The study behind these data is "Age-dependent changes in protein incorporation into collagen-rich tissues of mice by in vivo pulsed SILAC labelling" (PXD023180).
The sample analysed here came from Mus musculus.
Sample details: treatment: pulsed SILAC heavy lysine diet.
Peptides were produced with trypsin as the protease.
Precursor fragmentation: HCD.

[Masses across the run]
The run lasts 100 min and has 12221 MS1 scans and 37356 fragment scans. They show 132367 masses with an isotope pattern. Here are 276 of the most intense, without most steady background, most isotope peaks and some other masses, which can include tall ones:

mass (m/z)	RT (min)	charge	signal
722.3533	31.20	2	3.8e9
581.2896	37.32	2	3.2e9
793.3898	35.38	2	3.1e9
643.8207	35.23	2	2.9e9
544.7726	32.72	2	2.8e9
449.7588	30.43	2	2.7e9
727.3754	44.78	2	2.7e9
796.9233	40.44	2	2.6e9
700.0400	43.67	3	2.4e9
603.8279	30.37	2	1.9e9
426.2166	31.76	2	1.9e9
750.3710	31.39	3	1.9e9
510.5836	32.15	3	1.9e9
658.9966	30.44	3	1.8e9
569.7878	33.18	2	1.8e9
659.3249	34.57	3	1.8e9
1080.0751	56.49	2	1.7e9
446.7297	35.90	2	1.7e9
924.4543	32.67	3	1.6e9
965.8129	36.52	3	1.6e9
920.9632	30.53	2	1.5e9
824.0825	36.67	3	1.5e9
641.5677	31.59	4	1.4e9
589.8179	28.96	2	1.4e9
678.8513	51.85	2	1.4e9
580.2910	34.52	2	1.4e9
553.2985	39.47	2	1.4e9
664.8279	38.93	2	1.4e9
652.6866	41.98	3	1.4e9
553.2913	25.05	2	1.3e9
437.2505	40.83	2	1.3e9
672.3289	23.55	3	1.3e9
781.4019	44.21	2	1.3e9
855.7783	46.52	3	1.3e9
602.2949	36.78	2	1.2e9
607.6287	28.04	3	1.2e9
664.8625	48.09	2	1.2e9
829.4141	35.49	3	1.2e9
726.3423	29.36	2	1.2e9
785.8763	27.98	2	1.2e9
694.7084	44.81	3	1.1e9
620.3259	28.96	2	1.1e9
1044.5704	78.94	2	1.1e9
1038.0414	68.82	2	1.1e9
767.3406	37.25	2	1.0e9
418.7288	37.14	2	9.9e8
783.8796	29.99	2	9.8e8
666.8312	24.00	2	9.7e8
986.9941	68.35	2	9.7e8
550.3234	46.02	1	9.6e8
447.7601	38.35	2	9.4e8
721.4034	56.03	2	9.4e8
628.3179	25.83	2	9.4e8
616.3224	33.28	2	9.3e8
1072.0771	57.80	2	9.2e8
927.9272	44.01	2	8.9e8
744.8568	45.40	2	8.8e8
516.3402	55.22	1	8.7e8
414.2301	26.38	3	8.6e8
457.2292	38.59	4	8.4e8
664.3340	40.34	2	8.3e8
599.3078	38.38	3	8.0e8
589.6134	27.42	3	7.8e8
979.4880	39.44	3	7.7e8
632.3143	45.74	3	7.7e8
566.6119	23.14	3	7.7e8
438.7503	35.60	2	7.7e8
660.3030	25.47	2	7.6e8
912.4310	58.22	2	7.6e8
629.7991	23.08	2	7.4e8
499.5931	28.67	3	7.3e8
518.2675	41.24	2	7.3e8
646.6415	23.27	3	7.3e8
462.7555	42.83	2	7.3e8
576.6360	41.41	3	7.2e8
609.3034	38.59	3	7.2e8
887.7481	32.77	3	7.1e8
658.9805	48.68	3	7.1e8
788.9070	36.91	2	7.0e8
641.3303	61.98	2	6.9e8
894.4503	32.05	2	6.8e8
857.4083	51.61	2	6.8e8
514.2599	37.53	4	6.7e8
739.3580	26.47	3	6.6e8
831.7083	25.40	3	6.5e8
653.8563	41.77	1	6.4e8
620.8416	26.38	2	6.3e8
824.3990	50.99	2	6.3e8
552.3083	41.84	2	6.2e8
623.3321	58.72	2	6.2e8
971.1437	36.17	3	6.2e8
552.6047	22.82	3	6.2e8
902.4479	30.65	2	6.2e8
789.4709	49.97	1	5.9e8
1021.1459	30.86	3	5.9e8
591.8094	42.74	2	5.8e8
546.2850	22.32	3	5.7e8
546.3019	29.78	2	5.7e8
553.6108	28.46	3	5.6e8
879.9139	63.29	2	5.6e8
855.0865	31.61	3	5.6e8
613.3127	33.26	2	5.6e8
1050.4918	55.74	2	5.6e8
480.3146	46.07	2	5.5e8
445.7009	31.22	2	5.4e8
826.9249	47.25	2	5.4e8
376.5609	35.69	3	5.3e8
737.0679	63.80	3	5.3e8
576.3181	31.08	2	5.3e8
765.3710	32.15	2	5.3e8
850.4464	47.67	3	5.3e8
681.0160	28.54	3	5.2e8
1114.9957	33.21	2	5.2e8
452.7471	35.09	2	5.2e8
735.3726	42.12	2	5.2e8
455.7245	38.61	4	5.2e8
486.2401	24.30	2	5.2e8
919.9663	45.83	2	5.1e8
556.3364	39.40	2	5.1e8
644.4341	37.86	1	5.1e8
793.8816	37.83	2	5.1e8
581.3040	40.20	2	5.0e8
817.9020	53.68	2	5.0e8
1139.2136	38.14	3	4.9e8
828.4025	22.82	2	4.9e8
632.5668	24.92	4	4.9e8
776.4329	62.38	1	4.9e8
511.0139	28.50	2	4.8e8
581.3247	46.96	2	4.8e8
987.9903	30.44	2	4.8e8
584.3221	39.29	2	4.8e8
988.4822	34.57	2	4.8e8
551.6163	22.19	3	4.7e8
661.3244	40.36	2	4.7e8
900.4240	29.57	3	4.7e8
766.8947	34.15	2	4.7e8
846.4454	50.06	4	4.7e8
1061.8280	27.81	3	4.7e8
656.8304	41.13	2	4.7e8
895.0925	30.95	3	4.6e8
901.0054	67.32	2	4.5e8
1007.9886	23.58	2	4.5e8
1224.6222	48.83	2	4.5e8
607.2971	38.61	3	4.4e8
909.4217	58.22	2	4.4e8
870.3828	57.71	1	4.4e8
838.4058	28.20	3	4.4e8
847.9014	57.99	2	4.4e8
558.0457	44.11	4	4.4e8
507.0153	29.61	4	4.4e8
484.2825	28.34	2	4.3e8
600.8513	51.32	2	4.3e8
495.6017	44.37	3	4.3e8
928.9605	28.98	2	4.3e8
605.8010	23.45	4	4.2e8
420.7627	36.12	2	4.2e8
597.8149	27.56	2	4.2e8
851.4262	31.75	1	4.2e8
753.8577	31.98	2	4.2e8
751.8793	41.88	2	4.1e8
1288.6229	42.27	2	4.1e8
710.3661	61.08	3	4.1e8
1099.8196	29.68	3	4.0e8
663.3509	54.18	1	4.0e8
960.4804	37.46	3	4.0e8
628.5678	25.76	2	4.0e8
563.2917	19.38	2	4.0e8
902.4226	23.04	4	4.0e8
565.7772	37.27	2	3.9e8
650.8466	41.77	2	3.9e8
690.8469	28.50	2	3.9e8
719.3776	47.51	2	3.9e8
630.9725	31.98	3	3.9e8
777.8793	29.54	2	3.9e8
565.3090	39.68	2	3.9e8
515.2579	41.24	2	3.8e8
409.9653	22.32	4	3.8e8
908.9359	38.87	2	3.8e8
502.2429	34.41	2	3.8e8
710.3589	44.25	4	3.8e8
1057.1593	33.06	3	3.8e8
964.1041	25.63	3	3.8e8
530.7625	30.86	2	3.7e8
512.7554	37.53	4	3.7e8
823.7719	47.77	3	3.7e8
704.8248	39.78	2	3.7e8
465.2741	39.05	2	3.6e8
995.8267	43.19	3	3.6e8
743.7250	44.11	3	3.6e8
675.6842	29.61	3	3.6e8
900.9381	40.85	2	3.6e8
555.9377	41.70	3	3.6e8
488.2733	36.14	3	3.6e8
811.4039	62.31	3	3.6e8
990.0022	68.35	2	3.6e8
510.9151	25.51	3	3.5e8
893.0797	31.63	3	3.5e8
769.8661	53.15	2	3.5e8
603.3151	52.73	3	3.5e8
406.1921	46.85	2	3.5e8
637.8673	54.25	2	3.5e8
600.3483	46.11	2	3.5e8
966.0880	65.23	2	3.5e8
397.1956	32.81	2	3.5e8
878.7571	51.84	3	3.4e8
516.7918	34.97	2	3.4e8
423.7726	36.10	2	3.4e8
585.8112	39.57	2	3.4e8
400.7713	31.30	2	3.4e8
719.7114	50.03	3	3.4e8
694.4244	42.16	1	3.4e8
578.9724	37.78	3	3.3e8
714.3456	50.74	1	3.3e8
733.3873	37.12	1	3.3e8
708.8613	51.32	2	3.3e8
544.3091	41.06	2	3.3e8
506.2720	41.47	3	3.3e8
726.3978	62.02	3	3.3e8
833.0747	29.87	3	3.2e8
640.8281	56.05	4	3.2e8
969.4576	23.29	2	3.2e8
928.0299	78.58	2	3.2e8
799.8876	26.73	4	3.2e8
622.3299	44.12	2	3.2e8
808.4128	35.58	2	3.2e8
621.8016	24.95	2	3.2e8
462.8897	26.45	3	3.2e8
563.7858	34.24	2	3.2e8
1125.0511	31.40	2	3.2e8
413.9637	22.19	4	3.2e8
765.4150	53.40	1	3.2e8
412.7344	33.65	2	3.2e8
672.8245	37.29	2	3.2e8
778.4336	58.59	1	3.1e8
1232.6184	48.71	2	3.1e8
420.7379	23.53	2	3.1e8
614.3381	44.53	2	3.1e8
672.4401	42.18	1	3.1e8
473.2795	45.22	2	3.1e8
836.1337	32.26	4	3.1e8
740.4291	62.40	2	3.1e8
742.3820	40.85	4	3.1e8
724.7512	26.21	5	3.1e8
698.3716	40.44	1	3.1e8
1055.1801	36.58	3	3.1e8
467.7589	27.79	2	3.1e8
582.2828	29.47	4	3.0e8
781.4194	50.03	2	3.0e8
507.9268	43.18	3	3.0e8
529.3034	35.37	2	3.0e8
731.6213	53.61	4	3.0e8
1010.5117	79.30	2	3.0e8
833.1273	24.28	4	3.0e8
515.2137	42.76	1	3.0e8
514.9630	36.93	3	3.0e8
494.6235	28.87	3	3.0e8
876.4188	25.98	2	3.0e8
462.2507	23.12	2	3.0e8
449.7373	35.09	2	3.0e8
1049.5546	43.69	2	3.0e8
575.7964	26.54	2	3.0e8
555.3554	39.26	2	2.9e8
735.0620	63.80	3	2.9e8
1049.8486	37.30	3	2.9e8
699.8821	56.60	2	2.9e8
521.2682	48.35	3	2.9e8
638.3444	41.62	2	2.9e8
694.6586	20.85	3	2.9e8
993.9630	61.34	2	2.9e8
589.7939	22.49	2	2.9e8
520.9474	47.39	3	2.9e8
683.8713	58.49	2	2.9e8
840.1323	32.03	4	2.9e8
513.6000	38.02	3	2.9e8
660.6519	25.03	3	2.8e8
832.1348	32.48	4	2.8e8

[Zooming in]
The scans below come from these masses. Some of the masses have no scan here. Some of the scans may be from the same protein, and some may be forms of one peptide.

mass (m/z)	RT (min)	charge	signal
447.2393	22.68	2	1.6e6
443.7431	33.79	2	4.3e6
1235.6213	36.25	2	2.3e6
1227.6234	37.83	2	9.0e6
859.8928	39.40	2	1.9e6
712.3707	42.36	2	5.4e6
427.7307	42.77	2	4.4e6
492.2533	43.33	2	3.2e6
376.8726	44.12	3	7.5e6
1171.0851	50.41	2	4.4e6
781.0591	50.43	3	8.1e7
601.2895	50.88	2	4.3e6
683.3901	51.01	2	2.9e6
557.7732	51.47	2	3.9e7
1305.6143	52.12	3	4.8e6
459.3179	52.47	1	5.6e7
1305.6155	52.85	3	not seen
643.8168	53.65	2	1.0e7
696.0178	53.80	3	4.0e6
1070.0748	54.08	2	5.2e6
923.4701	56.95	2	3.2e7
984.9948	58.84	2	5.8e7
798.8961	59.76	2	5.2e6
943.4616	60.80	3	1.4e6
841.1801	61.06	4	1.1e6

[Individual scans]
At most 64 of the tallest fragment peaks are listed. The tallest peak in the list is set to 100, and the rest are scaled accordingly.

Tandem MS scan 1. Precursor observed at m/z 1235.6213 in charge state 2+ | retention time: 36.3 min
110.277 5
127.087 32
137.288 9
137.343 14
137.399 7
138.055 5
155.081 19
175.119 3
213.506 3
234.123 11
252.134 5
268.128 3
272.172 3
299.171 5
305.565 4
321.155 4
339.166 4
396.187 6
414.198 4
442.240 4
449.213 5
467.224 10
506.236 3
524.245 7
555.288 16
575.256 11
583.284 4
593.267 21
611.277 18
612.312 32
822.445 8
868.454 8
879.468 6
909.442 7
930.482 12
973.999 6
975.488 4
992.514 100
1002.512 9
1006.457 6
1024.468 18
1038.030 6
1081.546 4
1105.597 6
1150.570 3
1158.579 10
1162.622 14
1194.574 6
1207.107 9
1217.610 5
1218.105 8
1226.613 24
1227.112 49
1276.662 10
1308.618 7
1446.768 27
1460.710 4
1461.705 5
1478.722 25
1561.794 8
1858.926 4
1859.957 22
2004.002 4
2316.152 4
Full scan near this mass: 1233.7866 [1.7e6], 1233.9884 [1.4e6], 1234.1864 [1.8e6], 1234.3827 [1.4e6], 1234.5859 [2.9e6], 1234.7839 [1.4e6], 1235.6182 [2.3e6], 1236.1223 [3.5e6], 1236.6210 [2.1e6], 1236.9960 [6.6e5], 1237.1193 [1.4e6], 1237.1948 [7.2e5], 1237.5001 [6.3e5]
Peak labels:
175.119	y1 +R
272.172	y2 +P
442.240	y4 +P(+15.99)G
555.288	y5 +P(+15.99)
612.312	y6 +G
822.445	y8 +PI
879.468	y9 +G
992.514	y10 +P(+15.99)
1105.597	y11 +L
1162.622	y12 +G
1276.662	y13 +N
1446.768	y15 +GL
1561.794	y16 +D
1859.957	y19 +P(+15.99)GK
930.482	y19++
973.999	y20++ +S
2004.002	y21 +G
1002.512	y21++
1038.030	y22++ +A
1081.546	y23++ +S
2316.152	y25 +PG
1158.579	y25++
1207.107	y26++ +P
155.081	b2 +GP
252.134	b3 +P
396.187	b5 +GS
467.224	b6 +A
524.245	b7 +G
611.277	b8 +S
909.442	b11 +P(+15.99)GK
1024.468	b12 +D
1194.574	b14 +GL
1308.618	b15 +N
1478.722	b17 +GL
1858.926	b21
975.488	y10-NH3
234.123	b3-H2O
449.213	b6-H2O
506.236	b7-H2O
593.267	b8-H2O
1006.457	b12-H2O
1460.710	b17-H2O
1461.705	b17-NH3
127.087	a2
583.284	a8
1226.613	p-H2O++
1227.112	p-NH3++
268.128	internal P(+15.99)GP
299.171	internal P(+15.99)GK
339.166	internal PPGS
414.198	internal P(+15.99)GKD
Leading candidate: GPPGSAGSP(+15.99)GKDGLNGLP(+15.99)GPIGP(+15.99)P(+15.99)GPR (prob. 70%)
Protein: Collagen alpha-1(I) chain (Col1a1, P11087), if the peptide is right

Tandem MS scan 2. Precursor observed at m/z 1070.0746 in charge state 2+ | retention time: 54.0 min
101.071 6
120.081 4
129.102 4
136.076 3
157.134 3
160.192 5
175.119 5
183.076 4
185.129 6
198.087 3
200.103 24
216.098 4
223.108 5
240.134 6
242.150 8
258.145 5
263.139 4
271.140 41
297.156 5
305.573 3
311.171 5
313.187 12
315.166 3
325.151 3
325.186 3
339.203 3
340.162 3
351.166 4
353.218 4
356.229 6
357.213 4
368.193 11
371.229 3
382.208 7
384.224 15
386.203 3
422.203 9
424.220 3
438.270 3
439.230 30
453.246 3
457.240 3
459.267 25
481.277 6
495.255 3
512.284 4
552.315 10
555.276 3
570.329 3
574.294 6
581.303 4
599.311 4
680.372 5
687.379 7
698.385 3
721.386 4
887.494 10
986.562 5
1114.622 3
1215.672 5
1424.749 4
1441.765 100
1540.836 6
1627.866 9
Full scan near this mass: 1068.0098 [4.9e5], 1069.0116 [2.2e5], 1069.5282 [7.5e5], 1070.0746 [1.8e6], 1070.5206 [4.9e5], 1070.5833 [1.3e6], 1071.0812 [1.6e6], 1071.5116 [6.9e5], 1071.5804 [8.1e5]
Peak labels:
175.119	y1 +R
459.267	y4 +NGL
574.294	y5 +D
687.379	y6 +L
887.494	y8 +SI
986.562	y9 +V
1114.622	y10 +Q
1215.672	y11 +T
1441.765	y13 +PE
721.386	y13++
1540.836	y14 +V
1627.866	y15 +S
200.103	b2 +AQ
271.140	b3 +A
384.224	b4 +L
512.284	b5 +Q
599.311	b6 +S
698.385	b7 +V
1424.749	y13-NH3
183.076	b2-NH3
495.255	b5-NH3
581.303	b6-H2O
680.372	b7-H2O
356.229	a4
157.134	internal AL-CO
185.129	internal AL
198.087	internal QS-H2O
216.098	internal QS
242.150	internal LQ
297.156	internal QSV-H2O
313.187	internal QAL
315.166	internal QSV
555.276	internal PETQV
101.071	Imm-Q
Leading candidate: AQALQSVPETQVSILDNGLR (prob. 99%)
Protein: Cytochrome b-c1 complex subunit 1, mitochondrial (Uqcrc1, Q9CZ13)

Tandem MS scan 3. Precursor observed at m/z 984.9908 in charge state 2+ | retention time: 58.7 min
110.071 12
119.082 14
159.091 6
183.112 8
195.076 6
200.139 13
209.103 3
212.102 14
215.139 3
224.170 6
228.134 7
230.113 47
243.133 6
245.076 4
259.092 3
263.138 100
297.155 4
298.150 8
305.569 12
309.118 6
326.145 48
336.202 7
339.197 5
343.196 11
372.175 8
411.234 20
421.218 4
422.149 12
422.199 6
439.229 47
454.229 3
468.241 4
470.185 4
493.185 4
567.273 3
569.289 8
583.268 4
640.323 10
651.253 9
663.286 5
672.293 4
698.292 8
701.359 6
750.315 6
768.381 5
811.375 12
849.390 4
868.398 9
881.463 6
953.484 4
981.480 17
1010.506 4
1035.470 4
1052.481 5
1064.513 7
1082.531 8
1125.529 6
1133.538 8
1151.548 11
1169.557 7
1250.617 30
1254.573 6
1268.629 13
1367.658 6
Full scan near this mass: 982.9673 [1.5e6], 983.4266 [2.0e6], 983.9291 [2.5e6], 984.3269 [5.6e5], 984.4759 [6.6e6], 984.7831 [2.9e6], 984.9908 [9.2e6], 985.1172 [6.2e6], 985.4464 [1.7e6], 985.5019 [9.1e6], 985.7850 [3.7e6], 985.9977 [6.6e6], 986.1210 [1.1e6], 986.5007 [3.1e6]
Peak labels:
263.138	y2 +PF
701.359	y6
336.202	b3 +VVH
583.268	b5 +C(+57.02)S
698.292	b6 +D
811.375	b7 +L
868.398	b8 +G
981.480	b9 +L
1082.531	b10 +T
1169.557	b11 +S
1268.629	b12 +V
1064.513	b10-H2O
1151.548	b11-H2O
1250.617	b12-H2O
953.484	a9
326.145	internal PNN
439.229	internal PNNI
110.071	Imm-H
Leading candidate: VVHC(+57.02)SDLGLTSVPNNIPF (prob. 90%)
Protein: Asporin (Aspn, Q99MQ4)

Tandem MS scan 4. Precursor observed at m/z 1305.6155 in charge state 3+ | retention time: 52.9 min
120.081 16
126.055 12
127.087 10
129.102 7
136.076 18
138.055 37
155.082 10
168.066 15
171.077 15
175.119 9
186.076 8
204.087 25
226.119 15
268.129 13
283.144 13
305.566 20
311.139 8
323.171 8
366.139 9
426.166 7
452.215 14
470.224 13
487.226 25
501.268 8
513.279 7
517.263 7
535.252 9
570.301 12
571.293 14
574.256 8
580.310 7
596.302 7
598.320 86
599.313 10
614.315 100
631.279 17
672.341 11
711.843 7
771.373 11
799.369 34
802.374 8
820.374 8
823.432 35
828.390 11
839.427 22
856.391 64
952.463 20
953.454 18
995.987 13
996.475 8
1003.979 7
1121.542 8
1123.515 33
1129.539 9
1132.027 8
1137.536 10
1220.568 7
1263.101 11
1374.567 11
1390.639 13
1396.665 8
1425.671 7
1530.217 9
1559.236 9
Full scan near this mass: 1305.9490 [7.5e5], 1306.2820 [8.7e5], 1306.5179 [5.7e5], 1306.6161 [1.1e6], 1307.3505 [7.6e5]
Peak labels:
501.268	y4
598.320	y5 +P
823.432	y7 +PQ
995.987	y18++
1129.539	y21++ +PP(+15.99)G
1263.101	y24++ +PP(+15.99)G
1396.665	y27++ +PP(+15.99)G
1530.217	y30++ +PP(+15.99)G
487.226	b5
574.256	b6 +S
631.279	b7 +G
799.369	b9 +PA
856.391	b10 +G
953.454	b11 +P
1123.515	b13 +P(+15.99)G
1220.568	b14 +P
1390.639	b16 +P(+15.99)G
1132.027	b26++
129.102	y1-H2O
580.310	y5-H2O
820.374	b19-H2O++
771.373	a9
127.087	internal GP-CO
155.082	internal GP
171.077	internal P(+15.99)G
226.119	internal PQ
268.129	internal GPP(+15.99)
323.171	internal PQP
426.166	internal YDF
452.215	internal PPQE
535.252	internal PP(+15.99)GPP(+15.99)G
120.081	Imm-F
136.076	Imm-Y
Leading candidate: GRTGDSGPAGPP(+15.99)GPP(+15.99)GPP(+15.99)GPP(+15.99)GPPSGGYDFSFLPQPPQEK (prob. 30%)
Protein: Collagen alpha-1(I) chain (Col1a1, P11087), if the peptide is right

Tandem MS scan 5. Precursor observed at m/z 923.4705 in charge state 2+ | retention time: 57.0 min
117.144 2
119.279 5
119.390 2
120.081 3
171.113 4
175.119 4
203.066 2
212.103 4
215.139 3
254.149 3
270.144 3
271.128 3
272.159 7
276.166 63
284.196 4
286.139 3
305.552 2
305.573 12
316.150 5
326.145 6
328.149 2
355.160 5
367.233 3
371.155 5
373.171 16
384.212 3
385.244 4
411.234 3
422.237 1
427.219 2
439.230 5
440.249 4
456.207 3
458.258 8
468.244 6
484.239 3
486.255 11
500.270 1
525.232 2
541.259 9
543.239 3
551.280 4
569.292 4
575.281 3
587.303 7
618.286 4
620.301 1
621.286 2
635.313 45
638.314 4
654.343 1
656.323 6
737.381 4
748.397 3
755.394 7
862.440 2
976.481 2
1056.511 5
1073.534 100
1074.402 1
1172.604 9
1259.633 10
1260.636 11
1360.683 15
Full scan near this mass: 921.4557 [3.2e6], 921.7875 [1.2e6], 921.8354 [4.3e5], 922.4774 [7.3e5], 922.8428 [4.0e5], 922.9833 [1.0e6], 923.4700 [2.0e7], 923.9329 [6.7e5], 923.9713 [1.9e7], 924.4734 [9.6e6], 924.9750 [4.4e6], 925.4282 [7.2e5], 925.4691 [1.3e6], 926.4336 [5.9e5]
Peak labels:
175.119	y1 +R
276.166	y2 +T
635.313	y5 +PFD
748.397	y6 +I
862.440	y7 +N
976.481	y8 +N
1073.534	y9 +P
1172.604	y10 +V
1259.633	y11 +S
1360.683	y12 +T
737.381	y13++ +L
203.066	b2 +SD
316.150	b3 +L
373.171	b4 +G
486.255	b5 +L
587.303	b6 +T
618.286	y5-NH3
1056.511	y9-NH3
355.160	b4-H2O
468.244	b5-H2O
569.292	b6-H2O
656.323	b7-H2O
755.394	b8-H2O
458.258	a5
171.113	internal LG
212.103	internal PN
215.139	internal LT
254.149	internal GLT-H2O
272.159	internal GLT
284.196	internal LGL
286.139	internal DLG
326.145	internal PNN
385.244	internal LGLT
439.230	internal PNNI
120.081	Imm-F
1260.636	y11 isotope
Leading candidate: SDLGLTSVPNNIPFDTR (prob. 99%)
Protein: Asporin (Aspn, Q99MQ4)

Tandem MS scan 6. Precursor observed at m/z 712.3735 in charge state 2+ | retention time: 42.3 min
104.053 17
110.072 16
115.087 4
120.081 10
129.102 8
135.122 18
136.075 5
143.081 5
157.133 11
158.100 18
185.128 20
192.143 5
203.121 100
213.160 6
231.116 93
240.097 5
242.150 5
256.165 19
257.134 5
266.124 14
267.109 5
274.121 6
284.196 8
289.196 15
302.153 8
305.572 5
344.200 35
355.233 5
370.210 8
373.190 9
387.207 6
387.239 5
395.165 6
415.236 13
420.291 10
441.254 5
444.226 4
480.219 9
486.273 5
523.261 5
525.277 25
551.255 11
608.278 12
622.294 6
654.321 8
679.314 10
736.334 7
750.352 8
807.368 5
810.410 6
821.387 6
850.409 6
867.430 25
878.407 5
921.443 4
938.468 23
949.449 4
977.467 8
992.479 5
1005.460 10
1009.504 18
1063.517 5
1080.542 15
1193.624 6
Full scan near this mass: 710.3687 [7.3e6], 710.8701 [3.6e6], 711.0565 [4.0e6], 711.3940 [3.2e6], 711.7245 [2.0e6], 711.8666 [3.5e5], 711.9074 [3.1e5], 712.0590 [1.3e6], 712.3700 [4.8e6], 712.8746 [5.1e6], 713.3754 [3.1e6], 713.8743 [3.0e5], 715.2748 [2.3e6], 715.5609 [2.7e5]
Peak labels:
525.277	y4
654.321	y5 +E
810.410	y7 +GV
867.430	y8 +G
938.468	y9 +A
1009.504	y10 +A
1080.542	y11 +A
1193.624	y12 +L
231.116	b2 +MV
344.200	b3 +L
415.236	b4 +A
486.273	b5 +A
242.150	y2-H2O
370.210	y3-H2O
850.409	y8-NH3
921.443	y9-NH3
992.479	y10-NH3
1063.517	y11-NH3
203.121	a2
387.239	a4
115.087	internal AA-CO
143.081	internal AA
157.133	internal LA-CO
185.128	internal LA
213.160	internal VL
256.165	internal LAA
266.124	internal HQ
267.109	internal EH
284.196	internal VLA
355.233	internal VLAA
395.165	internal EHQ
104.053	Imm-M
110.072	Imm-H
Leading candidate: MVLAAAGGVEHQQL (prob. 99%)
Protein: Cytochrome b-c1 complex subunit 1, mitochondrial (Uqcrc1, Q9CZ13)

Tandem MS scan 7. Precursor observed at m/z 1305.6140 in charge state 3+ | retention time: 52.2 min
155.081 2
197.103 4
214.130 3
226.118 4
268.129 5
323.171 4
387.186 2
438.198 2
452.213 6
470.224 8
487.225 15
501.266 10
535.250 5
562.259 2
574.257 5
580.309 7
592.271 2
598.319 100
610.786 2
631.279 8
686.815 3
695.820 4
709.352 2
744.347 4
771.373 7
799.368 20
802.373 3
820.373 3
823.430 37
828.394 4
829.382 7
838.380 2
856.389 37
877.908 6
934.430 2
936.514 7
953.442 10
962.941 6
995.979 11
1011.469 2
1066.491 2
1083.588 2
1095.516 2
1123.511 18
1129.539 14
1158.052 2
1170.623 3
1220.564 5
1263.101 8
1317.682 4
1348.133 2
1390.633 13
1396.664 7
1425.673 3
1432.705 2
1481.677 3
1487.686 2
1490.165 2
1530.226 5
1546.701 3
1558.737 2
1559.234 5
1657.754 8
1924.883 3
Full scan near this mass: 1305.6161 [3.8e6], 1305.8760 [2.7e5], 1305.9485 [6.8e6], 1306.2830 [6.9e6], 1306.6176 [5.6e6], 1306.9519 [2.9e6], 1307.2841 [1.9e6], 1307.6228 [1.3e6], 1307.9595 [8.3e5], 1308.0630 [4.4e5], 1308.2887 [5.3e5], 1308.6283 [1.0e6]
Peak labels:
501.266	y4
598.319	y5 +P
823.430	y7 +PQ
936.514	y8 +L
1083.588	y9 +F
1170.623	y10 +S
1317.682	y11 +F
1432.705	y12 +D
995.979	y18++
1129.539	y21++ +PP(+15.99)G
1158.052	y22++ +G
1263.101	y24++ +PP(+15.99)
1348.133	y26++ +P(+15.99)G
1396.664	y27++ +P
1530.226	y30++ +PP(+15.99)G
1558.737	y31++ +G
214.130	b2 +GR
487.225	b5 +TGD
574.257	b6 +S
631.279	b7 +G
799.368	b9 +PA
856.389	b10 +G
953.442	b11 +P
1066.491	b12 +P(+15.99)
1123.511	b13 +G
562.259	b13++
1220.564	b14 +P
610.786	b14++
1390.633	b16 +P(+15.99)G
695.820	b16++
1487.686	b17 +P
744.347	b17++
1657.754	b19 +P(+15.99)G
829.382	b19++
877.908	b20++ +P
934.430	b21++ +P(+15.99)
1924.883	b22 +G
962.941	b22++
1011.469	b23++ +P
1490.165	b32++
1546.701	b33++ +L
387.186	y3-NH3
580.309	y5-H2O
709.352	y6-NH3
197.103	b2-NH3
838.380	b10-H2O
686.815	b16-H2O++
820.373	b19-H2O++
771.373	a9
828.394	a10
1095.516	a13
155.081	internal GP
226.118	internal PQ
268.129	internal GPP(+15.99)
323.171	internal PQP
438.198	internal P(+15.99)GPP(+15.99)G
452.213	internal PPQE
535.250	internal PP(+15.99)GPP(+15.99)G
1559.234	y31++ isotope
Leading candidate: GRTGDSGPAGPP(+15.99)GPP(+15.99)GPP(+15.99)GPP(+15.99)GPPSGGYDFSFLPQPPQEK (prob. 75%)
Protein: Collagen alpha-1(I) chain (Col1a1, P11087), if the peptide is right

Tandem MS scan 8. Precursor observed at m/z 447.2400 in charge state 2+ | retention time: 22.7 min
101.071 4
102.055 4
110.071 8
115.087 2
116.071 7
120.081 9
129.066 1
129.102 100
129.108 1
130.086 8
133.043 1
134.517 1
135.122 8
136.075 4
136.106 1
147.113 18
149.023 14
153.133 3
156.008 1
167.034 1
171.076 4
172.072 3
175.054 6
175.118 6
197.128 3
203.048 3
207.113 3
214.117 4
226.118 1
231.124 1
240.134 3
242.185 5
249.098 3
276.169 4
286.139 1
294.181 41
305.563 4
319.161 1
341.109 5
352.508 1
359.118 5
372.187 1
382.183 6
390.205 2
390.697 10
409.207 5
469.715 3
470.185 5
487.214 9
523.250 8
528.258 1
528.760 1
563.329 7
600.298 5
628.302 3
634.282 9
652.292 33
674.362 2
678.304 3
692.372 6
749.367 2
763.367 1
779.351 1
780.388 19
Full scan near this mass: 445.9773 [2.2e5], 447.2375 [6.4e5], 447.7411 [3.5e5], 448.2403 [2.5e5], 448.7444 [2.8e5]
Peak labels:
147.113	y1 +K
294.181	y2 +F
409.207	y3 +D
523.250	y4 +N
652.292	y5 +E
780.388	y6 +K
390.697	y6++
242.185	b2 +IK
600.298	b5 +END
129.102	y1-H2O
130.086	y1-NH3
276.169	y2-H2O
634.282	y5-H2O
763.367	y6-NH3
382.183	y6-NH3++
341.109	internal END-H2O
359.118	internal END
372.187	internal KEN
487.214	internal KEND
102.055	Imm-E
120.081	Imm-F
Leading candidate: IKENDFK (prob. 99%)
Protein: Asporin (Aspn, Q99MQ4)

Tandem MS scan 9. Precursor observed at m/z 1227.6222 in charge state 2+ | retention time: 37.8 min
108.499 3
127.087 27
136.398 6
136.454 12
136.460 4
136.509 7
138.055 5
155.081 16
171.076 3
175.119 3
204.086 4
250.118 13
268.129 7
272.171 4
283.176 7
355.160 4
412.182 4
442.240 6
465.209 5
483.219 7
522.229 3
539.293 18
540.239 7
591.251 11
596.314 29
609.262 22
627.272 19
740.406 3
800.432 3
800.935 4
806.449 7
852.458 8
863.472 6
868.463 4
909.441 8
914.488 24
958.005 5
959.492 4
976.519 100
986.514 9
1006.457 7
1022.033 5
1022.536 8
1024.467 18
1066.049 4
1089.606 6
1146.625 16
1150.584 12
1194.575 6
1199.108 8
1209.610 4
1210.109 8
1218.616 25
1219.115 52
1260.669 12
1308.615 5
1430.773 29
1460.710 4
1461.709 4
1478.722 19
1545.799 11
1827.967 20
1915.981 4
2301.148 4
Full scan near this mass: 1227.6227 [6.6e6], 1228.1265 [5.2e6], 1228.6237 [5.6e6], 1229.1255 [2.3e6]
Peak labels:
175.119	y1 +R
272.171	y2 +P
442.240	y4 +P(+15.99)G
539.293	y5 +P
596.314	y6 +G
806.449	y8 +PI
863.472	y9 +G
976.519	y10 +P(+15.99)
1089.606	y11 +L
1146.625	y12 +G
1260.669	y13 +N
1430.773	y15 +GL
1545.799	y16 +D
1827.967	y19 +PGK
914.488	y19++
958.005	y20++ +S
986.514	y21++ +G
1022.033	y22++ +A
1150.584	y25++ +P(+15.99)GS
1199.108	y26++ +P
155.081	b2 +GP
268.129	b3 +P(+15.99)
412.182	b5 +GS
483.219	b6 +A
540.239	b7 +G
627.272	b8 +S
909.441	b11 +PGK
1024.467	b12 +D
1194.575	b14 +GL
1308.615	b15 +N
1478.722	b17 +GL
959.492	y10-NH3
250.118	b3-H2O
465.209	b6-H2O
522.229	b7-H2O
609.262	b8-H2O
1006.457	b12-H2O
1460.710	b17-H2O
127.087	a2
1218.616	p-H2O++
1219.115	p-NH3++
171.076	internal P(+15.99)G
283.176	internal PGK
355.160	internal PP(+15.99)GS
1022.536	y22++ isotope
1461.709	b17-H2O isotope
Leading candidate: GPP(+15.99)GSAGSPGKDGLNGLP(+15.99)GPIGPP(+15.99)GPR (prob. 75%)
Protein: Collagen alpha-1(I) chain (Col1a1, P11087), if the peptide is right

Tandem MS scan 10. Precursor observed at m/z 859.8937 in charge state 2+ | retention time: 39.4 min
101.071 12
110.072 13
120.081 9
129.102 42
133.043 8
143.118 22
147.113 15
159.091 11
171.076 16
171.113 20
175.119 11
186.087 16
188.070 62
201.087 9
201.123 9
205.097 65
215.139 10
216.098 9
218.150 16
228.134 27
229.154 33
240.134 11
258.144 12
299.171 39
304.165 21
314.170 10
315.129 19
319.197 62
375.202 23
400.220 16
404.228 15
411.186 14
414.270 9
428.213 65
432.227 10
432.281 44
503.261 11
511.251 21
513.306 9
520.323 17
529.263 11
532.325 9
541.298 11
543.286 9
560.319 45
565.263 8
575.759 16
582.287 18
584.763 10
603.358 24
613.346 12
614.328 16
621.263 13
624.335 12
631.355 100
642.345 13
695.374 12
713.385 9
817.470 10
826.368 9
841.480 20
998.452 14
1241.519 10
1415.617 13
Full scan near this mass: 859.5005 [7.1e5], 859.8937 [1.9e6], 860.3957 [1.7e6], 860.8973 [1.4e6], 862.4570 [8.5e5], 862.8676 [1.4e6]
Peak labels:
205.097	y1 +W
304.165	y2 +V
171.113	b2 +VA
258.144	b3 +S
826.368	b8
998.452	b10 +AT
1415.617	b14
543.286	y5-H2O
240.134	b3-H2O
1241.519	b12-H2O
621.263	b12-H2O++
143.118	a2
101.071	Imm-Q
110.072	Imm-H
133.043	Imm-C(cam)
159.091	Imm-W
Leading candidate: VASEQSSHATC(+57.02)TVGVW (prob. 90%)
Protein: Cytochrome b-c1 complex subunit 1, mitochondrial (Uqcrc1, Q9CZ13)

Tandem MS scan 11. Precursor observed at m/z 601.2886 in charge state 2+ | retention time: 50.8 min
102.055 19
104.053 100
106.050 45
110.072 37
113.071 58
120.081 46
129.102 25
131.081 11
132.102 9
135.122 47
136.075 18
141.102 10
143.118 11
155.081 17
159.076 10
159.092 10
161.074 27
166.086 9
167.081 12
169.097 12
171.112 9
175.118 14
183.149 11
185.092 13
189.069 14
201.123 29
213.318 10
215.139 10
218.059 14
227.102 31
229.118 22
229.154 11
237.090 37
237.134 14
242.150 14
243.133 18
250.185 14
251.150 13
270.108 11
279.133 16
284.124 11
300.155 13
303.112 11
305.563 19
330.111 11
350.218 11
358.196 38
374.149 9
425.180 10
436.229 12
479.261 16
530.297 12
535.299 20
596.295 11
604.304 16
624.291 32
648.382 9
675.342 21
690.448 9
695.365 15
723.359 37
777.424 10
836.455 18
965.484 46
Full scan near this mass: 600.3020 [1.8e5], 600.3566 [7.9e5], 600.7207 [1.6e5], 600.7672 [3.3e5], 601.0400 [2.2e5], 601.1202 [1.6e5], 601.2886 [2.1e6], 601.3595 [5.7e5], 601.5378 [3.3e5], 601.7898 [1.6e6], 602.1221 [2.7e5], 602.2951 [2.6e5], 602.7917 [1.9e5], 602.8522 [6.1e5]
Peak labels:
106.050	y1 +S
237.090	y2 +M
189.069	b2 +GM
303.112	b3 +N
374.149	b4 +A
624.291	b6 +LH
723.359	b7 +V
965.484	b9 +LE
161.074	a2
596.295	a6
695.365	a7
350.218	internal LHV
436.229	internal NALH
479.261	internal HVLE
102.055	Imm-E
104.053	Imm-M
110.072	Imm-H
Leading candidate: GMNALHVLEMS (prob. 99%)
Protein: Asporin (Aspn, Q99MQ4)

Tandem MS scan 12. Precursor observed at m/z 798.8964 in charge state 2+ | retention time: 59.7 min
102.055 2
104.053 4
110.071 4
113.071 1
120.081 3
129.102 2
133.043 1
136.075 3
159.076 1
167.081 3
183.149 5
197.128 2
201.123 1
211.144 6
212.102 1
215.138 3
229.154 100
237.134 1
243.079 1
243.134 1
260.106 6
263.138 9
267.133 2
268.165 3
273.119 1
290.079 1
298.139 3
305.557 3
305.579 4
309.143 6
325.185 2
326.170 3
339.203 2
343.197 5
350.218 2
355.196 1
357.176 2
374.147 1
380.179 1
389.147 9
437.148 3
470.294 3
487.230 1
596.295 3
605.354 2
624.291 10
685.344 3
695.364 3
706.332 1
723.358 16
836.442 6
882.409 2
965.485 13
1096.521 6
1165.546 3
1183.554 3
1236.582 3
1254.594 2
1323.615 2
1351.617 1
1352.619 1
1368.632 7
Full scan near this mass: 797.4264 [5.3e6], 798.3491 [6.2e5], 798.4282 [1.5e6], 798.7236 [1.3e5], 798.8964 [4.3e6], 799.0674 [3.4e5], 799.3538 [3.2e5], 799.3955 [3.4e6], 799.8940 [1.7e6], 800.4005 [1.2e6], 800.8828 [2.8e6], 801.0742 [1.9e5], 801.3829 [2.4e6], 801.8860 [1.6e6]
Against scan 11, the neutral mass is about 395.22 Da heavier. Shared peaks include scan 11's b4, b6, b7 and b9.
Peak labels:
229.154	y2 +PL
343.197	y3 +N
374.147	b4
487.230	b5 +L
624.291	b6 +H
723.358	b7 +V
836.442	b8 +L
965.485	b9 +E
1096.521	b10 +M
1183.554	b11 +S
1254.594	b12 +A
1368.632	b13 +N
211.144	y2-H2O
325.185	y3-H2O
326.170	y3-NH3
706.332	b7-NH3
1165.546	b11-H2O
1236.582	b12-H2O
1351.617	b13-NH3
596.295	a6
695.364	a7
159.076	internal SA
212.102	internal NP
215.138	internal LE-CO
237.134	internal HV
243.134	internal LE
273.119	internal SAN
350.218	internal LHV
102.055	Imm-E
104.053	Imm-M
110.071	Imm-H
1352.619	b13-NH3 isotope
Leading candidate: GMNALHVLEMSANPL (prob. 98%)
Protein: Asporin (Aspn, Q99MQ4)

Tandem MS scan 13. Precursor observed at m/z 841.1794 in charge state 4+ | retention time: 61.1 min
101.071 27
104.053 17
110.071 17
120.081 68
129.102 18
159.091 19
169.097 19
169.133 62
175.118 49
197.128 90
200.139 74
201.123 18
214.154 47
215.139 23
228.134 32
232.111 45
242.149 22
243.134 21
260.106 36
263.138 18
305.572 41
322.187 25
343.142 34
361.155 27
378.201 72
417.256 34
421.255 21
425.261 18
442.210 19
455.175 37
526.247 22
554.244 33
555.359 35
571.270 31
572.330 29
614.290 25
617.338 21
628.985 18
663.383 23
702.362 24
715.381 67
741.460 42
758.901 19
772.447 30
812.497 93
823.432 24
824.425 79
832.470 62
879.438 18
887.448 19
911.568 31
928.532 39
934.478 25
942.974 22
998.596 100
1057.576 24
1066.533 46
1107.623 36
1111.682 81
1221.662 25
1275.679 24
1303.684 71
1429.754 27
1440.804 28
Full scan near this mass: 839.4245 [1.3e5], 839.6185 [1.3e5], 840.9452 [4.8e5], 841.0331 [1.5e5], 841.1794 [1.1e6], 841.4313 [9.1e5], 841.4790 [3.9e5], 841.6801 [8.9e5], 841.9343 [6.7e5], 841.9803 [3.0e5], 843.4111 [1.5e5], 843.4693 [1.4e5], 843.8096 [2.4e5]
Peak labels:
175.118	y1 +R
425.261	y3 +HI
572.330	y4 +F
772.447	y6 +TV
928.532	y8 +GV
1057.576	y9 +E
1275.679	y11 +AF
1429.754	y13 +PG
715.381	y13++
322.187	b3 +ALH
421.255	b4 +V
663.383	b6 +LE
1066.533	b10
934.478	b9-H2O
104.053	Imm-M
110.071	Imm-H
120.081	Imm-F
Leading candidate: ALHVLEMSANPLENNGIEPGAFEGVTVFHIR (prob. 90%)
Protein: Asporin (Aspn, Q99MQ4)

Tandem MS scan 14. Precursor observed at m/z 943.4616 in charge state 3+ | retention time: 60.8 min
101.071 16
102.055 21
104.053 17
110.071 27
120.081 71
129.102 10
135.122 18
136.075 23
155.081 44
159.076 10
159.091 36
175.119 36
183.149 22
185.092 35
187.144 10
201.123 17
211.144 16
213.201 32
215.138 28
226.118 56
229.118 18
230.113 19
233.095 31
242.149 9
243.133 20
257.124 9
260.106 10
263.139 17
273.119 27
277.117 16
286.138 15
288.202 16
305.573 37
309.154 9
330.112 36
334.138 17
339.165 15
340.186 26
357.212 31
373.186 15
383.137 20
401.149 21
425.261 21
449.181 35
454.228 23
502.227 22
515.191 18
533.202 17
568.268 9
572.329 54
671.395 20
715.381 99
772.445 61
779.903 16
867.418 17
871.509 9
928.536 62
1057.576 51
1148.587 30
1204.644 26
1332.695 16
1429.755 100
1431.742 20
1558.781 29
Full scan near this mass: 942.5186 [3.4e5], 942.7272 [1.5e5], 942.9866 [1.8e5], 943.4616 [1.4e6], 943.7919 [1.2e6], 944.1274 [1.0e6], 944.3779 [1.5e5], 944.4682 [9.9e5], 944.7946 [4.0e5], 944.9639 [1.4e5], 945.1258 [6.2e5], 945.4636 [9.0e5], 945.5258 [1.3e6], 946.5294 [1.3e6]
Relative to scan 13, this peptide measures about 533.33 Da lighter. The peaks in common include that scan's y1, y3, y4, y6, y8, y9, y13 and y13++. Moved by the same mass: scan 13's b10 to 533.202 (b5 here).
Peak labels:
175.119	y1 +R
288.202	y2 +I
425.261	y3 +H
572.329	y4 +F
671.395	y5 +V
772.445	y6 +T
871.509	y7 +V
928.536	y8 +G
1057.576	y9 +E
1204.644	y10 +F
1332.695	y12 +GA
1429.755	y13 +P
715.381	y13++
779.903	y14++ +E
1148.587	y21++
533.202	b5
330.112	b3-H2O
401.149	b4-H2O
515.191	b5-H2O
102.055	a1
233.095	a2
155.081	internal PG
159.076	internal SA
183.149	internal PL-CO
201.123	internal VT
211.144	internal PL
215.138	internal LE-CO
226.118	internal PGA
243.133	internal LE
273.119	internal SAN
277.117	internal FE
286.138	internal EGV
334.138	internal FEG
340.186	internal PLE
357.212	internal GVTV
373.186	internal PGAF
454.228	internal NPLE
502.227	internal PGAFE
568.268	internal PLENN
104.053	Imm-M
110.071	Imm-H
120.081	Imm-F
Leading candidate: EMSANPLENNGIEPGAFEGVTVFHIR (prob. 99%)
Protein: Asporin (Aspn, Q99MQ4)

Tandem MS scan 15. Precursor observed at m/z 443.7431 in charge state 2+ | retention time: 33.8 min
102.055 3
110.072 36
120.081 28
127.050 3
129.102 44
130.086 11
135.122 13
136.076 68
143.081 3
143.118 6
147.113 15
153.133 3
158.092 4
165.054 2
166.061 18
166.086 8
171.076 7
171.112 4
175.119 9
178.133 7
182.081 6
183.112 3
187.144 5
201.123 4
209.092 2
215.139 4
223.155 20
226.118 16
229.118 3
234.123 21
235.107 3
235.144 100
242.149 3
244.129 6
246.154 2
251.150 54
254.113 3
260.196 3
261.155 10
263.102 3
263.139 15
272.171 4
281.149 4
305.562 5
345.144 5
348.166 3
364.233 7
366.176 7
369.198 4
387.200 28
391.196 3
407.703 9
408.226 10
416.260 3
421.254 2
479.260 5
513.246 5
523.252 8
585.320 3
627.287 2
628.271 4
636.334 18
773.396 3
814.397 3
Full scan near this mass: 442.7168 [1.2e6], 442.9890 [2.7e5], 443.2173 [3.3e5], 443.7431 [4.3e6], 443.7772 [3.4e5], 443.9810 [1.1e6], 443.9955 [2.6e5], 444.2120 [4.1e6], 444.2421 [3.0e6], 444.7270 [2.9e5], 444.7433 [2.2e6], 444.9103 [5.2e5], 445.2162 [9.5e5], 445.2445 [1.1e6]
Peak labels:
147.113	y1 +K
261.155	y2 +N
408.226	y3 +F
523.252	y4 +D
636.334	y5 +L
773.396	y6 +H
387.200	y6++
251.150	b2 +LH
364.233	b3 +L
479.260	b4 +D
129.102	y1-H2O
130.086	y1-NH3
244.129	y2-NH3
391.196	y3-NH3
223.155	a2
366.176	internal HLD
513.246	internal HLDF
110.072	Imm-H
120.081	Imm-F
Leading candidate: LHLDFNK (prob. 99%)
Protein: Asporin (Aspn, Q99MQ4)

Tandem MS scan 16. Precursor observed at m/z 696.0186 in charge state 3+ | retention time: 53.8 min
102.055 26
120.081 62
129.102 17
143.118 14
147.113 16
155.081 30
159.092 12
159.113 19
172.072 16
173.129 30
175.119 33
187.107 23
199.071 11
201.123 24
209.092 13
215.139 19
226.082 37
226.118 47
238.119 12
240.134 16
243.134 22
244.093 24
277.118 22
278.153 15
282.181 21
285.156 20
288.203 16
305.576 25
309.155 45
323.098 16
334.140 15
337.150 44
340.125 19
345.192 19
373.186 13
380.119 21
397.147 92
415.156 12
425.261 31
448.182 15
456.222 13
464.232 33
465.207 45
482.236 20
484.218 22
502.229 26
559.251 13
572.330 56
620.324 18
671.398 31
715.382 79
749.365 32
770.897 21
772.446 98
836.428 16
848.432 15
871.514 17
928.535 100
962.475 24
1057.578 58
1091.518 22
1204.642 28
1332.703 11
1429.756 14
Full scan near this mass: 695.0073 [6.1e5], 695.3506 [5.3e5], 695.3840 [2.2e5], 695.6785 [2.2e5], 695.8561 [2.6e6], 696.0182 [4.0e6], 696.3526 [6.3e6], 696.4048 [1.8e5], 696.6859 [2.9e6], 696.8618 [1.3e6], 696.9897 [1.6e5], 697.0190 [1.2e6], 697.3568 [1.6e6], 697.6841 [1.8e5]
Relative to scan 14, the neutral mass is about 742.33 Da lighter. Recurring here: that scan's y6, y7, y8, y9, y10, y12, y13 and y13++.
Peak labels:
175.119	y1 +R
288.203	y2 +I
425.261	y3 +H
572.330	y4 +F
671.398	y5 +V
772.446	y6 +T
871.514	y7 +V
928.535	y8 +G
1057.578	y9 +E
1204.642	y10 +F
1332.703	y12 +GA
1429.756	y13 +P
715.382	y13++
244.093	b2 +EN
415.156	b4 +NG
278.153	y4-NH3++
770.897	y14-H2O++
226.082	b2-H2O
340.125	b3-H2O
397.147	b4-H2O
102.055	a1
155.081	internal PG
172.072	internal NG
173.129	internal VT-CO
201.123	internal VT
215.139	internal IE-CO
226.118	internal PGA
243.134	internal IE
277.118	internal FE
285.156	internal NGI
334.140	internal FEG
373.186	internal PGAF
502.229	internal PGAFE
559.251	internal PGAFEG
120.081	Imm-F
Leading candidate: ENNGIEPGAFEGVTVFHIR (prob. 99%)
Protein: Asporin (Aspn, Q99MQ4)

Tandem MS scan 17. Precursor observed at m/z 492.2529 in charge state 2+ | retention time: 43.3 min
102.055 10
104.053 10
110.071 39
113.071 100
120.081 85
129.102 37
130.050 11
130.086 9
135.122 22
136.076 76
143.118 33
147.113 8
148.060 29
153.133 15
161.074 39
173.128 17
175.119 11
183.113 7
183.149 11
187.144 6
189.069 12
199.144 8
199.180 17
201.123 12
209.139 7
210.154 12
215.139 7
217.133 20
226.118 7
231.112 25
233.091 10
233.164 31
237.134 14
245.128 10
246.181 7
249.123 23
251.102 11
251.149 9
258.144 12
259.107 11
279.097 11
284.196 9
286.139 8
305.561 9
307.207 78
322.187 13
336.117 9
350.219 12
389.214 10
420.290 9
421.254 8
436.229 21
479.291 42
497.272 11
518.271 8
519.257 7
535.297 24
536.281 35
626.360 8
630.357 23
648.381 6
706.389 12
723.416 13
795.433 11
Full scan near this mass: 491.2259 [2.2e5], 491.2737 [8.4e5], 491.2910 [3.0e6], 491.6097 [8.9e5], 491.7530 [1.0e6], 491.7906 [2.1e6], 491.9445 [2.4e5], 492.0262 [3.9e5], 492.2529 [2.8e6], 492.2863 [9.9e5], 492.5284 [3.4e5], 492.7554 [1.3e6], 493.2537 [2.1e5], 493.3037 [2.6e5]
Peak labels:
148.060	y1 +E
497.272	y4 +HVL
795.433	y7 +NAL
189.069	b2 +GM
130.050	y1-H2O
389.214	y7-H2O++
161.074	a2
102.055	Imm-E
104.053	Imm-M
110.071	Imm-H
Leading candidate: GMNALHVLE (prob. 30%)
Protein: Asporin (Aspn, Q99MQ4), if the peptide is right

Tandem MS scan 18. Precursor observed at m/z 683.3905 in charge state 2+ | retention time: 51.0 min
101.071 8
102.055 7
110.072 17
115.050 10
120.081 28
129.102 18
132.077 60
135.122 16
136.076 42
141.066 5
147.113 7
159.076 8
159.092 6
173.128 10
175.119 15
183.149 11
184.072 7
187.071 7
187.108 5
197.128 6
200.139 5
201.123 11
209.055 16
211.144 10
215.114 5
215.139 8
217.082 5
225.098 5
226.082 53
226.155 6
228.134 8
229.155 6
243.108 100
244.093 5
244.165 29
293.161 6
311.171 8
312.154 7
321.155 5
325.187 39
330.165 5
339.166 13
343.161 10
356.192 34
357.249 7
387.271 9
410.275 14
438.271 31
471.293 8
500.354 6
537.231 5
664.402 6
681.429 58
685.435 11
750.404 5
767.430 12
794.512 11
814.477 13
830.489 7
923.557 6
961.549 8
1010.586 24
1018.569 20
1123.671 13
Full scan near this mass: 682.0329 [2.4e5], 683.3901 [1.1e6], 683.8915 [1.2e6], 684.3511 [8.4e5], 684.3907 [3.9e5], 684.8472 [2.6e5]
Peak labels:
147.113	y1 +K
244.165	y2 +P
357.249	y3 +L
471.293	y4 +N
681.429	y6 +PL
794.512	y7 +I
923.557	y8 +E
1010.586	y9 +S
1123.671	y10 +L
243.108	b2 +NQ
356.192	b3 +L
129.102	y1-H2O
226.155	y2-H2O
664.402	y6-NH3
225.098	b2-H2O
226.082	b2-NH3
339.166	b3-NH3
215.114	a2
312.154	internal LSE-H2O
325.187	internal PLN
330.165	internal LSE
438.271	internal IPLN
101.071	Imm-Q
102.055	Imm-E
Leading candidate: NQLSEIPLNLPK (prob. 99%)
Protein: Asporin (Aspn, Q99MQ4)

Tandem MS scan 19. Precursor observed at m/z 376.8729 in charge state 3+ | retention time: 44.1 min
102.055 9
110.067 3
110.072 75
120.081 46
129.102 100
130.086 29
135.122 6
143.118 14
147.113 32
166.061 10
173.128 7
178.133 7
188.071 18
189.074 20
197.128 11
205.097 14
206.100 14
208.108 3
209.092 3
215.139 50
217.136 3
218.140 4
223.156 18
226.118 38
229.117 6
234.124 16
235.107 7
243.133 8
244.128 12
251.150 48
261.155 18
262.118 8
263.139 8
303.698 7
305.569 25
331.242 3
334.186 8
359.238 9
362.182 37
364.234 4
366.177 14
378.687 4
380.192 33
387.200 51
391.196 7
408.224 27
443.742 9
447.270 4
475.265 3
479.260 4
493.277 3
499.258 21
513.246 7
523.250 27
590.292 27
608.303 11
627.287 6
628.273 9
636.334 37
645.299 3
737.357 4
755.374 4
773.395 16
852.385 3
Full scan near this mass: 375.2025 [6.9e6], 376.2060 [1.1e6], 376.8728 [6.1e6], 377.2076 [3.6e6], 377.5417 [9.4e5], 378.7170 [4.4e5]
Compared with scan 15, this peptide measures about 242.13 Da heavier. Shared peaks include that scan's y1, y2, y3, y4, y5, y6 and y6++. Moved by the same mass: that scan's b2 to 493.277 (b4 here).
Peak labels:
147.113	y1 +K
261.155	y2 +N
408.224	y3 +F
523.250	y4 +D
636.334	y5 +L
773.395	y6 +H
387.200	y6++
443.742	y7++ +L
243.133	b2 +LE
493.277	b4 +LH
129.102	y1-H2O
130.086	y1-NH3
244.128	y2-NH3
391.196	y3-NH3
378.687	y6-NH3++
499.258	y8-H2O++
475.265	b4-H2O
215.139	a2
223.156	internal LH-CO
229.117	internal LD
234.124	internal FN-CO
251.150	internal LH
262.118	internal FN
362.182	internal ELH-H2O
364.234	internal LHL
366.177	internal HLD
380.192	internal ELH
479.260	internal LHLD
513.246	internal HLDF
102.055	Imm-E
110.072	Imm-H
120.081	Imm-F
Leading candidate: LELHLDFNK (prob. 99%)
Protein: Asporin (Aspn, Q99MQ4)

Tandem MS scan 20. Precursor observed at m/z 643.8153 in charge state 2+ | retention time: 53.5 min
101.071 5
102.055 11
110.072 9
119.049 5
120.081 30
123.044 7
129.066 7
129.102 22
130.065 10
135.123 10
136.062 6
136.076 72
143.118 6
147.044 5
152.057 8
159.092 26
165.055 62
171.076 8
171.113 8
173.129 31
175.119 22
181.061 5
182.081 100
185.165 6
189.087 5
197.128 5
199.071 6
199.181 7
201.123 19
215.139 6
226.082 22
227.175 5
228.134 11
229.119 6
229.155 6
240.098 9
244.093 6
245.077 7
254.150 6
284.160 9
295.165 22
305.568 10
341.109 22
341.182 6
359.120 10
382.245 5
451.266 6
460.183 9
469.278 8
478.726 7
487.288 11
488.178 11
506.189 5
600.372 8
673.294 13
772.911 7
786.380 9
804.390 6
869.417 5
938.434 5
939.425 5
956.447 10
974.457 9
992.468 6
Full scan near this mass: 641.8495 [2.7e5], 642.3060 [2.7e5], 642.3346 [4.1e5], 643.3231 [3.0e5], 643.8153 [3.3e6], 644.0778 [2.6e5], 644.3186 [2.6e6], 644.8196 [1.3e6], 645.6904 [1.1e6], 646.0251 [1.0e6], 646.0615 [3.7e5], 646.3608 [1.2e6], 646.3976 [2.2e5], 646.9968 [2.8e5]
Peak labels:
182.081	y1 +Y
295.165	y2 +L
244.093	b2 +EN
359.120	b3 +D
506.189	b4 +F
804.390	b7 +KGL
992.468	b9 +TS
226.082	b2-H2O
341.109	b3-H2O
488.178	b4-H2O
673.294	b6-H2O
786.380	b7-H2O
974.457	b9-H2O
102.055	a1
143.118	internal GL-CO
171.076	internal TS-H2O
171.113	internal GL
173.129	internal SL-CO
189.087	internal TS
197.128	internal LT-H2O
201.123	internal SL
215.139	internal LT
120.081	Imm-F
136.076	Imm-Y
Leading candidate: ENDFKGLTSLY (prob. 99%)
Protein: Asporin (Aspn, Q99MQ4)

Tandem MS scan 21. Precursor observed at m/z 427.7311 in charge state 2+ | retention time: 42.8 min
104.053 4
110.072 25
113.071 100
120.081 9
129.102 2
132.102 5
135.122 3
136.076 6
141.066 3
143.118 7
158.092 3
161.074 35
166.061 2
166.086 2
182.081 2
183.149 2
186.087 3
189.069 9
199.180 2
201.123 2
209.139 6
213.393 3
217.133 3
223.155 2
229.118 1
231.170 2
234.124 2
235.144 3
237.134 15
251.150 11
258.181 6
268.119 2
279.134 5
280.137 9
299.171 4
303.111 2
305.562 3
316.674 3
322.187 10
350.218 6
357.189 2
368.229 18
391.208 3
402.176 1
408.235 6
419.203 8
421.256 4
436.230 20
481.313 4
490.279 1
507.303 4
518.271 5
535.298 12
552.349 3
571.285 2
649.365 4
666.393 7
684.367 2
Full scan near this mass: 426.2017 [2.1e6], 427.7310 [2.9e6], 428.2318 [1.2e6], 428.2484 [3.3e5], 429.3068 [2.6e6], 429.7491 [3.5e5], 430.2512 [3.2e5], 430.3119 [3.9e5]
Peak labels:
132.102	y1 +L
231.170	y2 +V
368.229	y3 +H
481.313	y4 +L
552.349	y5 +A
666.393	y6 +N
189.069	b2 +GM
303.111	b3 +N
350.218	y3-H2O
649.365	y6-NH3
161.074	a2
299.171	internal NAL
322.187	internal ALH
421.256	internal ALHV
436.230	internal NALH
104.053	Imm-M
110.072	Imm-H
Leading candidate: GMNALHVL (prob. 99%)
Protein: Asporin (Aspn, Q99MQ4)

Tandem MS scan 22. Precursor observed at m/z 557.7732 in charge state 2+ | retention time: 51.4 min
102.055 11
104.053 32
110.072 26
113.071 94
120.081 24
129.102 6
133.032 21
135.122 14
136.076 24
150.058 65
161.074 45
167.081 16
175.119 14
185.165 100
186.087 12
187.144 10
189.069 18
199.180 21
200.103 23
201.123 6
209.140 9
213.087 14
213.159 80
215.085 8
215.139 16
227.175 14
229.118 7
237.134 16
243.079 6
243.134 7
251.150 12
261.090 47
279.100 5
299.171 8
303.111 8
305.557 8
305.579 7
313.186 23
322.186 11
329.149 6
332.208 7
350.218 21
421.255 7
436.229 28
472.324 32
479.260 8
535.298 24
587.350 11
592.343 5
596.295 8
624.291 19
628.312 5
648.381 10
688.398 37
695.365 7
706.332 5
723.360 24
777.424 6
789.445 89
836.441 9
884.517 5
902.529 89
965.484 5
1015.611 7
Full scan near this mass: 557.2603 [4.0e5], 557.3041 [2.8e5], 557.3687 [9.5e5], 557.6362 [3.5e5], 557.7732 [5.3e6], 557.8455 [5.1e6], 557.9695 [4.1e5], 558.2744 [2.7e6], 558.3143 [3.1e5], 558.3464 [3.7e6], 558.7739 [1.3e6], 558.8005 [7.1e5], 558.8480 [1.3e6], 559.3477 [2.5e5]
Against scan 11, the neutral mass is about 87.03 Da lighter. Recurring here: scan 11's b2, b3, b6, b7 and b9. Moved by the same mass: scan 11's y2 to 150.058 (y1 here).
Peak labels:
150.058	y1 +M
279.100	y2 +E
628.312	y5 +HVL
189.069	b2 +GM
303.111	b3 +N
624.291	b6 +ALH
723.360	b7 +V
836.441	b8 +L
965.484	b9 +E
261.090	y2-H2O
706.332	b7-NH3
161.074	a2
596.295	a6
695.365	a7
299.171	internal NAL
322.186	internal ALH
350.218	internal LHV
421.255	internal ALHV
436.229	internal NALH
479.260	internal HVLE
102.055	Imm-E
104.053	Imm-M
110.072	Imm-H
Leading candidate: GMNALHVLEM (prob. 99%)
Protein: Asporin (Aspn, Q99MQ4)

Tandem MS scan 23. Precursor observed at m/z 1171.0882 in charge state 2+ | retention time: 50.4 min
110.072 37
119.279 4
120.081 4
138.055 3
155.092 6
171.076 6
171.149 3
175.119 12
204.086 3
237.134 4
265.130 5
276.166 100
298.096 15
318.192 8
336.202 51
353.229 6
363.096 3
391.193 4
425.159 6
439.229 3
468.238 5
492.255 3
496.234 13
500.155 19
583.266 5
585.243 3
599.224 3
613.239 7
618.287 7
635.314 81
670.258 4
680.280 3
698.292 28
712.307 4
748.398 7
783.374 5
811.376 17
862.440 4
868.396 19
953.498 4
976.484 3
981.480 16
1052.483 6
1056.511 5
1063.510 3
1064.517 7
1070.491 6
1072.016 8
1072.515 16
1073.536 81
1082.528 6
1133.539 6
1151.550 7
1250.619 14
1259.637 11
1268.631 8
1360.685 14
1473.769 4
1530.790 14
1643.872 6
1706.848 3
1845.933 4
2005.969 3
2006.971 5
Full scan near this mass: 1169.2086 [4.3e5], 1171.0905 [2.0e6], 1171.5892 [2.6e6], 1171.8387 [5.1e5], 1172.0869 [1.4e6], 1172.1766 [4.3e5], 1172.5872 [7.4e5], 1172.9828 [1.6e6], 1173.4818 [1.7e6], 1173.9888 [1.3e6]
Compared with scan 3, this peptide measures about 372.19 Da heavier. Shared peaks include that scan's b3, b5, b6, b7, b8, b9, b10 and b12. Shifted by that mass: that scan's y6 to 1073.536 (y9 here).
Peak labels:
175.119	y1 +R
276.166	y2 +T
391.193	y3 +D
635.314	y5 +PF
748.398	y6 +I
862.440	y7 +N
976.484	y8 +N
1073.536	y9 +P
1259.637	y11 +SV
1360.685	y12 +T
1473.769	y13 +L
1530.790	y14 +G
1643.872	y15 +L
1845.933	y17 +SD
2005.969	y18 +C(+57.02)
1072.016	y19++ +H
336.202	b3 +VVH
496.234	b4 +C(+57.02)
583.266	b5 +S
698.292	b6 +D
811.376	b7 +L
868.396	b8 +G
981.480	b9 +L
1082.528	b10 +T
1268.631	b12 +SV
1706.848	b16
618.287	y5-NH3
1056.511	y9-NH3
1063.510	y19-NH3++
318.192	b3-H2O
680.280	b6-H2O
1064.517	b10-H2O
1151.550	b11-H2O
1250.619	b12-H2O
171.149	a2
468.238	a4
237.134	internal VH
298.096	internal HC(+57.02)
363.096	internal C(+57.02)SD
439.229	internal PNNI
500.155	internal HC(+57.02)SD
110.072	Imm-H
120.081	Imm-F
1072.515	y19++ isotope
2006.971	y18 isotope
Leading candidate: VVHC(+57.02)SDLGLTSVPNNIPFDTR (prob. 99%)
Protein: Asporin (Aspn, Q99MQ4)

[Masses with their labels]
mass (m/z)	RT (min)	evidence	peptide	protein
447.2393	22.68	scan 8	IKENDFK	Aspn
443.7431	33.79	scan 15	LHLDFNK	Aspn
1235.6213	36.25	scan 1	GPPGSAGSP(+15.99)GKDGLNGLP(+15.99)GPIGP(+15.99)P(+15.99)GPR (uncertain)	Col1a1, if the peptide is right
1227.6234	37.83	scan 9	GPP(+15.99)GSAGSPGKDGLNGLP(+15.99)GPIGPP(+15.99)GPR (uncertain)	Col1a1, if the peptide is right
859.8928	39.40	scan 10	VASEQSSHATC(+57.02)TVGVW	Uqcrc1
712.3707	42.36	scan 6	MVLAAAGGVEHQQL	Uqcrc1
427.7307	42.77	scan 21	GMNALHVL	Aspn
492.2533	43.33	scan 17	GMNALHVLE (only a guess)	Aspn, if the peptide is right
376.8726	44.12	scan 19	LELHLDFNK	Aspn
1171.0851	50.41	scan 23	VVHC(+57.02)SDLGLTSVPNNIPFDTR	Aspn
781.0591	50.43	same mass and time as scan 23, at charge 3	VVHC(+57.02)SDLGLTSVPNNIPFDTR	Aspn
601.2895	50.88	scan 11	GMNALHVLEMS	Aspn
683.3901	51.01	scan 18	NQLSEIPLNLPK	Aspn
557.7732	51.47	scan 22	GMNALHVLEM	Aspn
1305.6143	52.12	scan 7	GRTGDSGPAGPP(+15.99)GPP(+15.99)GPP(+15.99)GPP(+15.99)GPPSGGYDFSFLPQPPQEK (uncertain)	Col1a1, if the peptide is right
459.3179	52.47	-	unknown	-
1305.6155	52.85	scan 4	GRTGDSGPAGPP(+15.99)GPP(+15.99)GPP(+15.99)GPP(+15.99)GPPSGGYDFSFLPQPPQEK (only a guess)	Col1a1, if the peptide is right
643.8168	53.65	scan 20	ENDFKGLTSLY	Aspn
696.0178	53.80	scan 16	ENNGIEPGAFEGVTVFHIR	Aspn
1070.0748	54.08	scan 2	AQALQSVPETQVSILDNGLR	Uqcrc1
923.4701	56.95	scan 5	SDLGLTSVPNNIPFDTR	Aspn
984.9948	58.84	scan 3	VVHC(+57.02)SDLGLTSVPNNIPF	Aspn
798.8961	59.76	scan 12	GMNALHVLEMSANPL	Aspn
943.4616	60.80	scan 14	EMSANPLENNGIEPGAFEGVTVFHIR	Aspn
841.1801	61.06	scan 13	ALHVLEMSANPLENNGIEPGAFEGVTVFHIR	Aspn

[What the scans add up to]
- Scans 2, 6 and 10: 3 peptides of Cytochrome b-c1 complex subunit 1, mitochondrial (Uqcrc1, Q9CZ13). These scans cover residues 39-74 and 229-242 of its 480 residues.
- Scans 3, 5, 8, 11, 12, 13, 14, 15, 16, 18, 19, 20, 21, 22 and 23: 15 peptides of Asporin (Aspn, Q99MQ4). These scans cover residues 78-98, 110-122, 153-164, 186-219 and 237-245 of its 373 residues. Scan 17 may belong here too.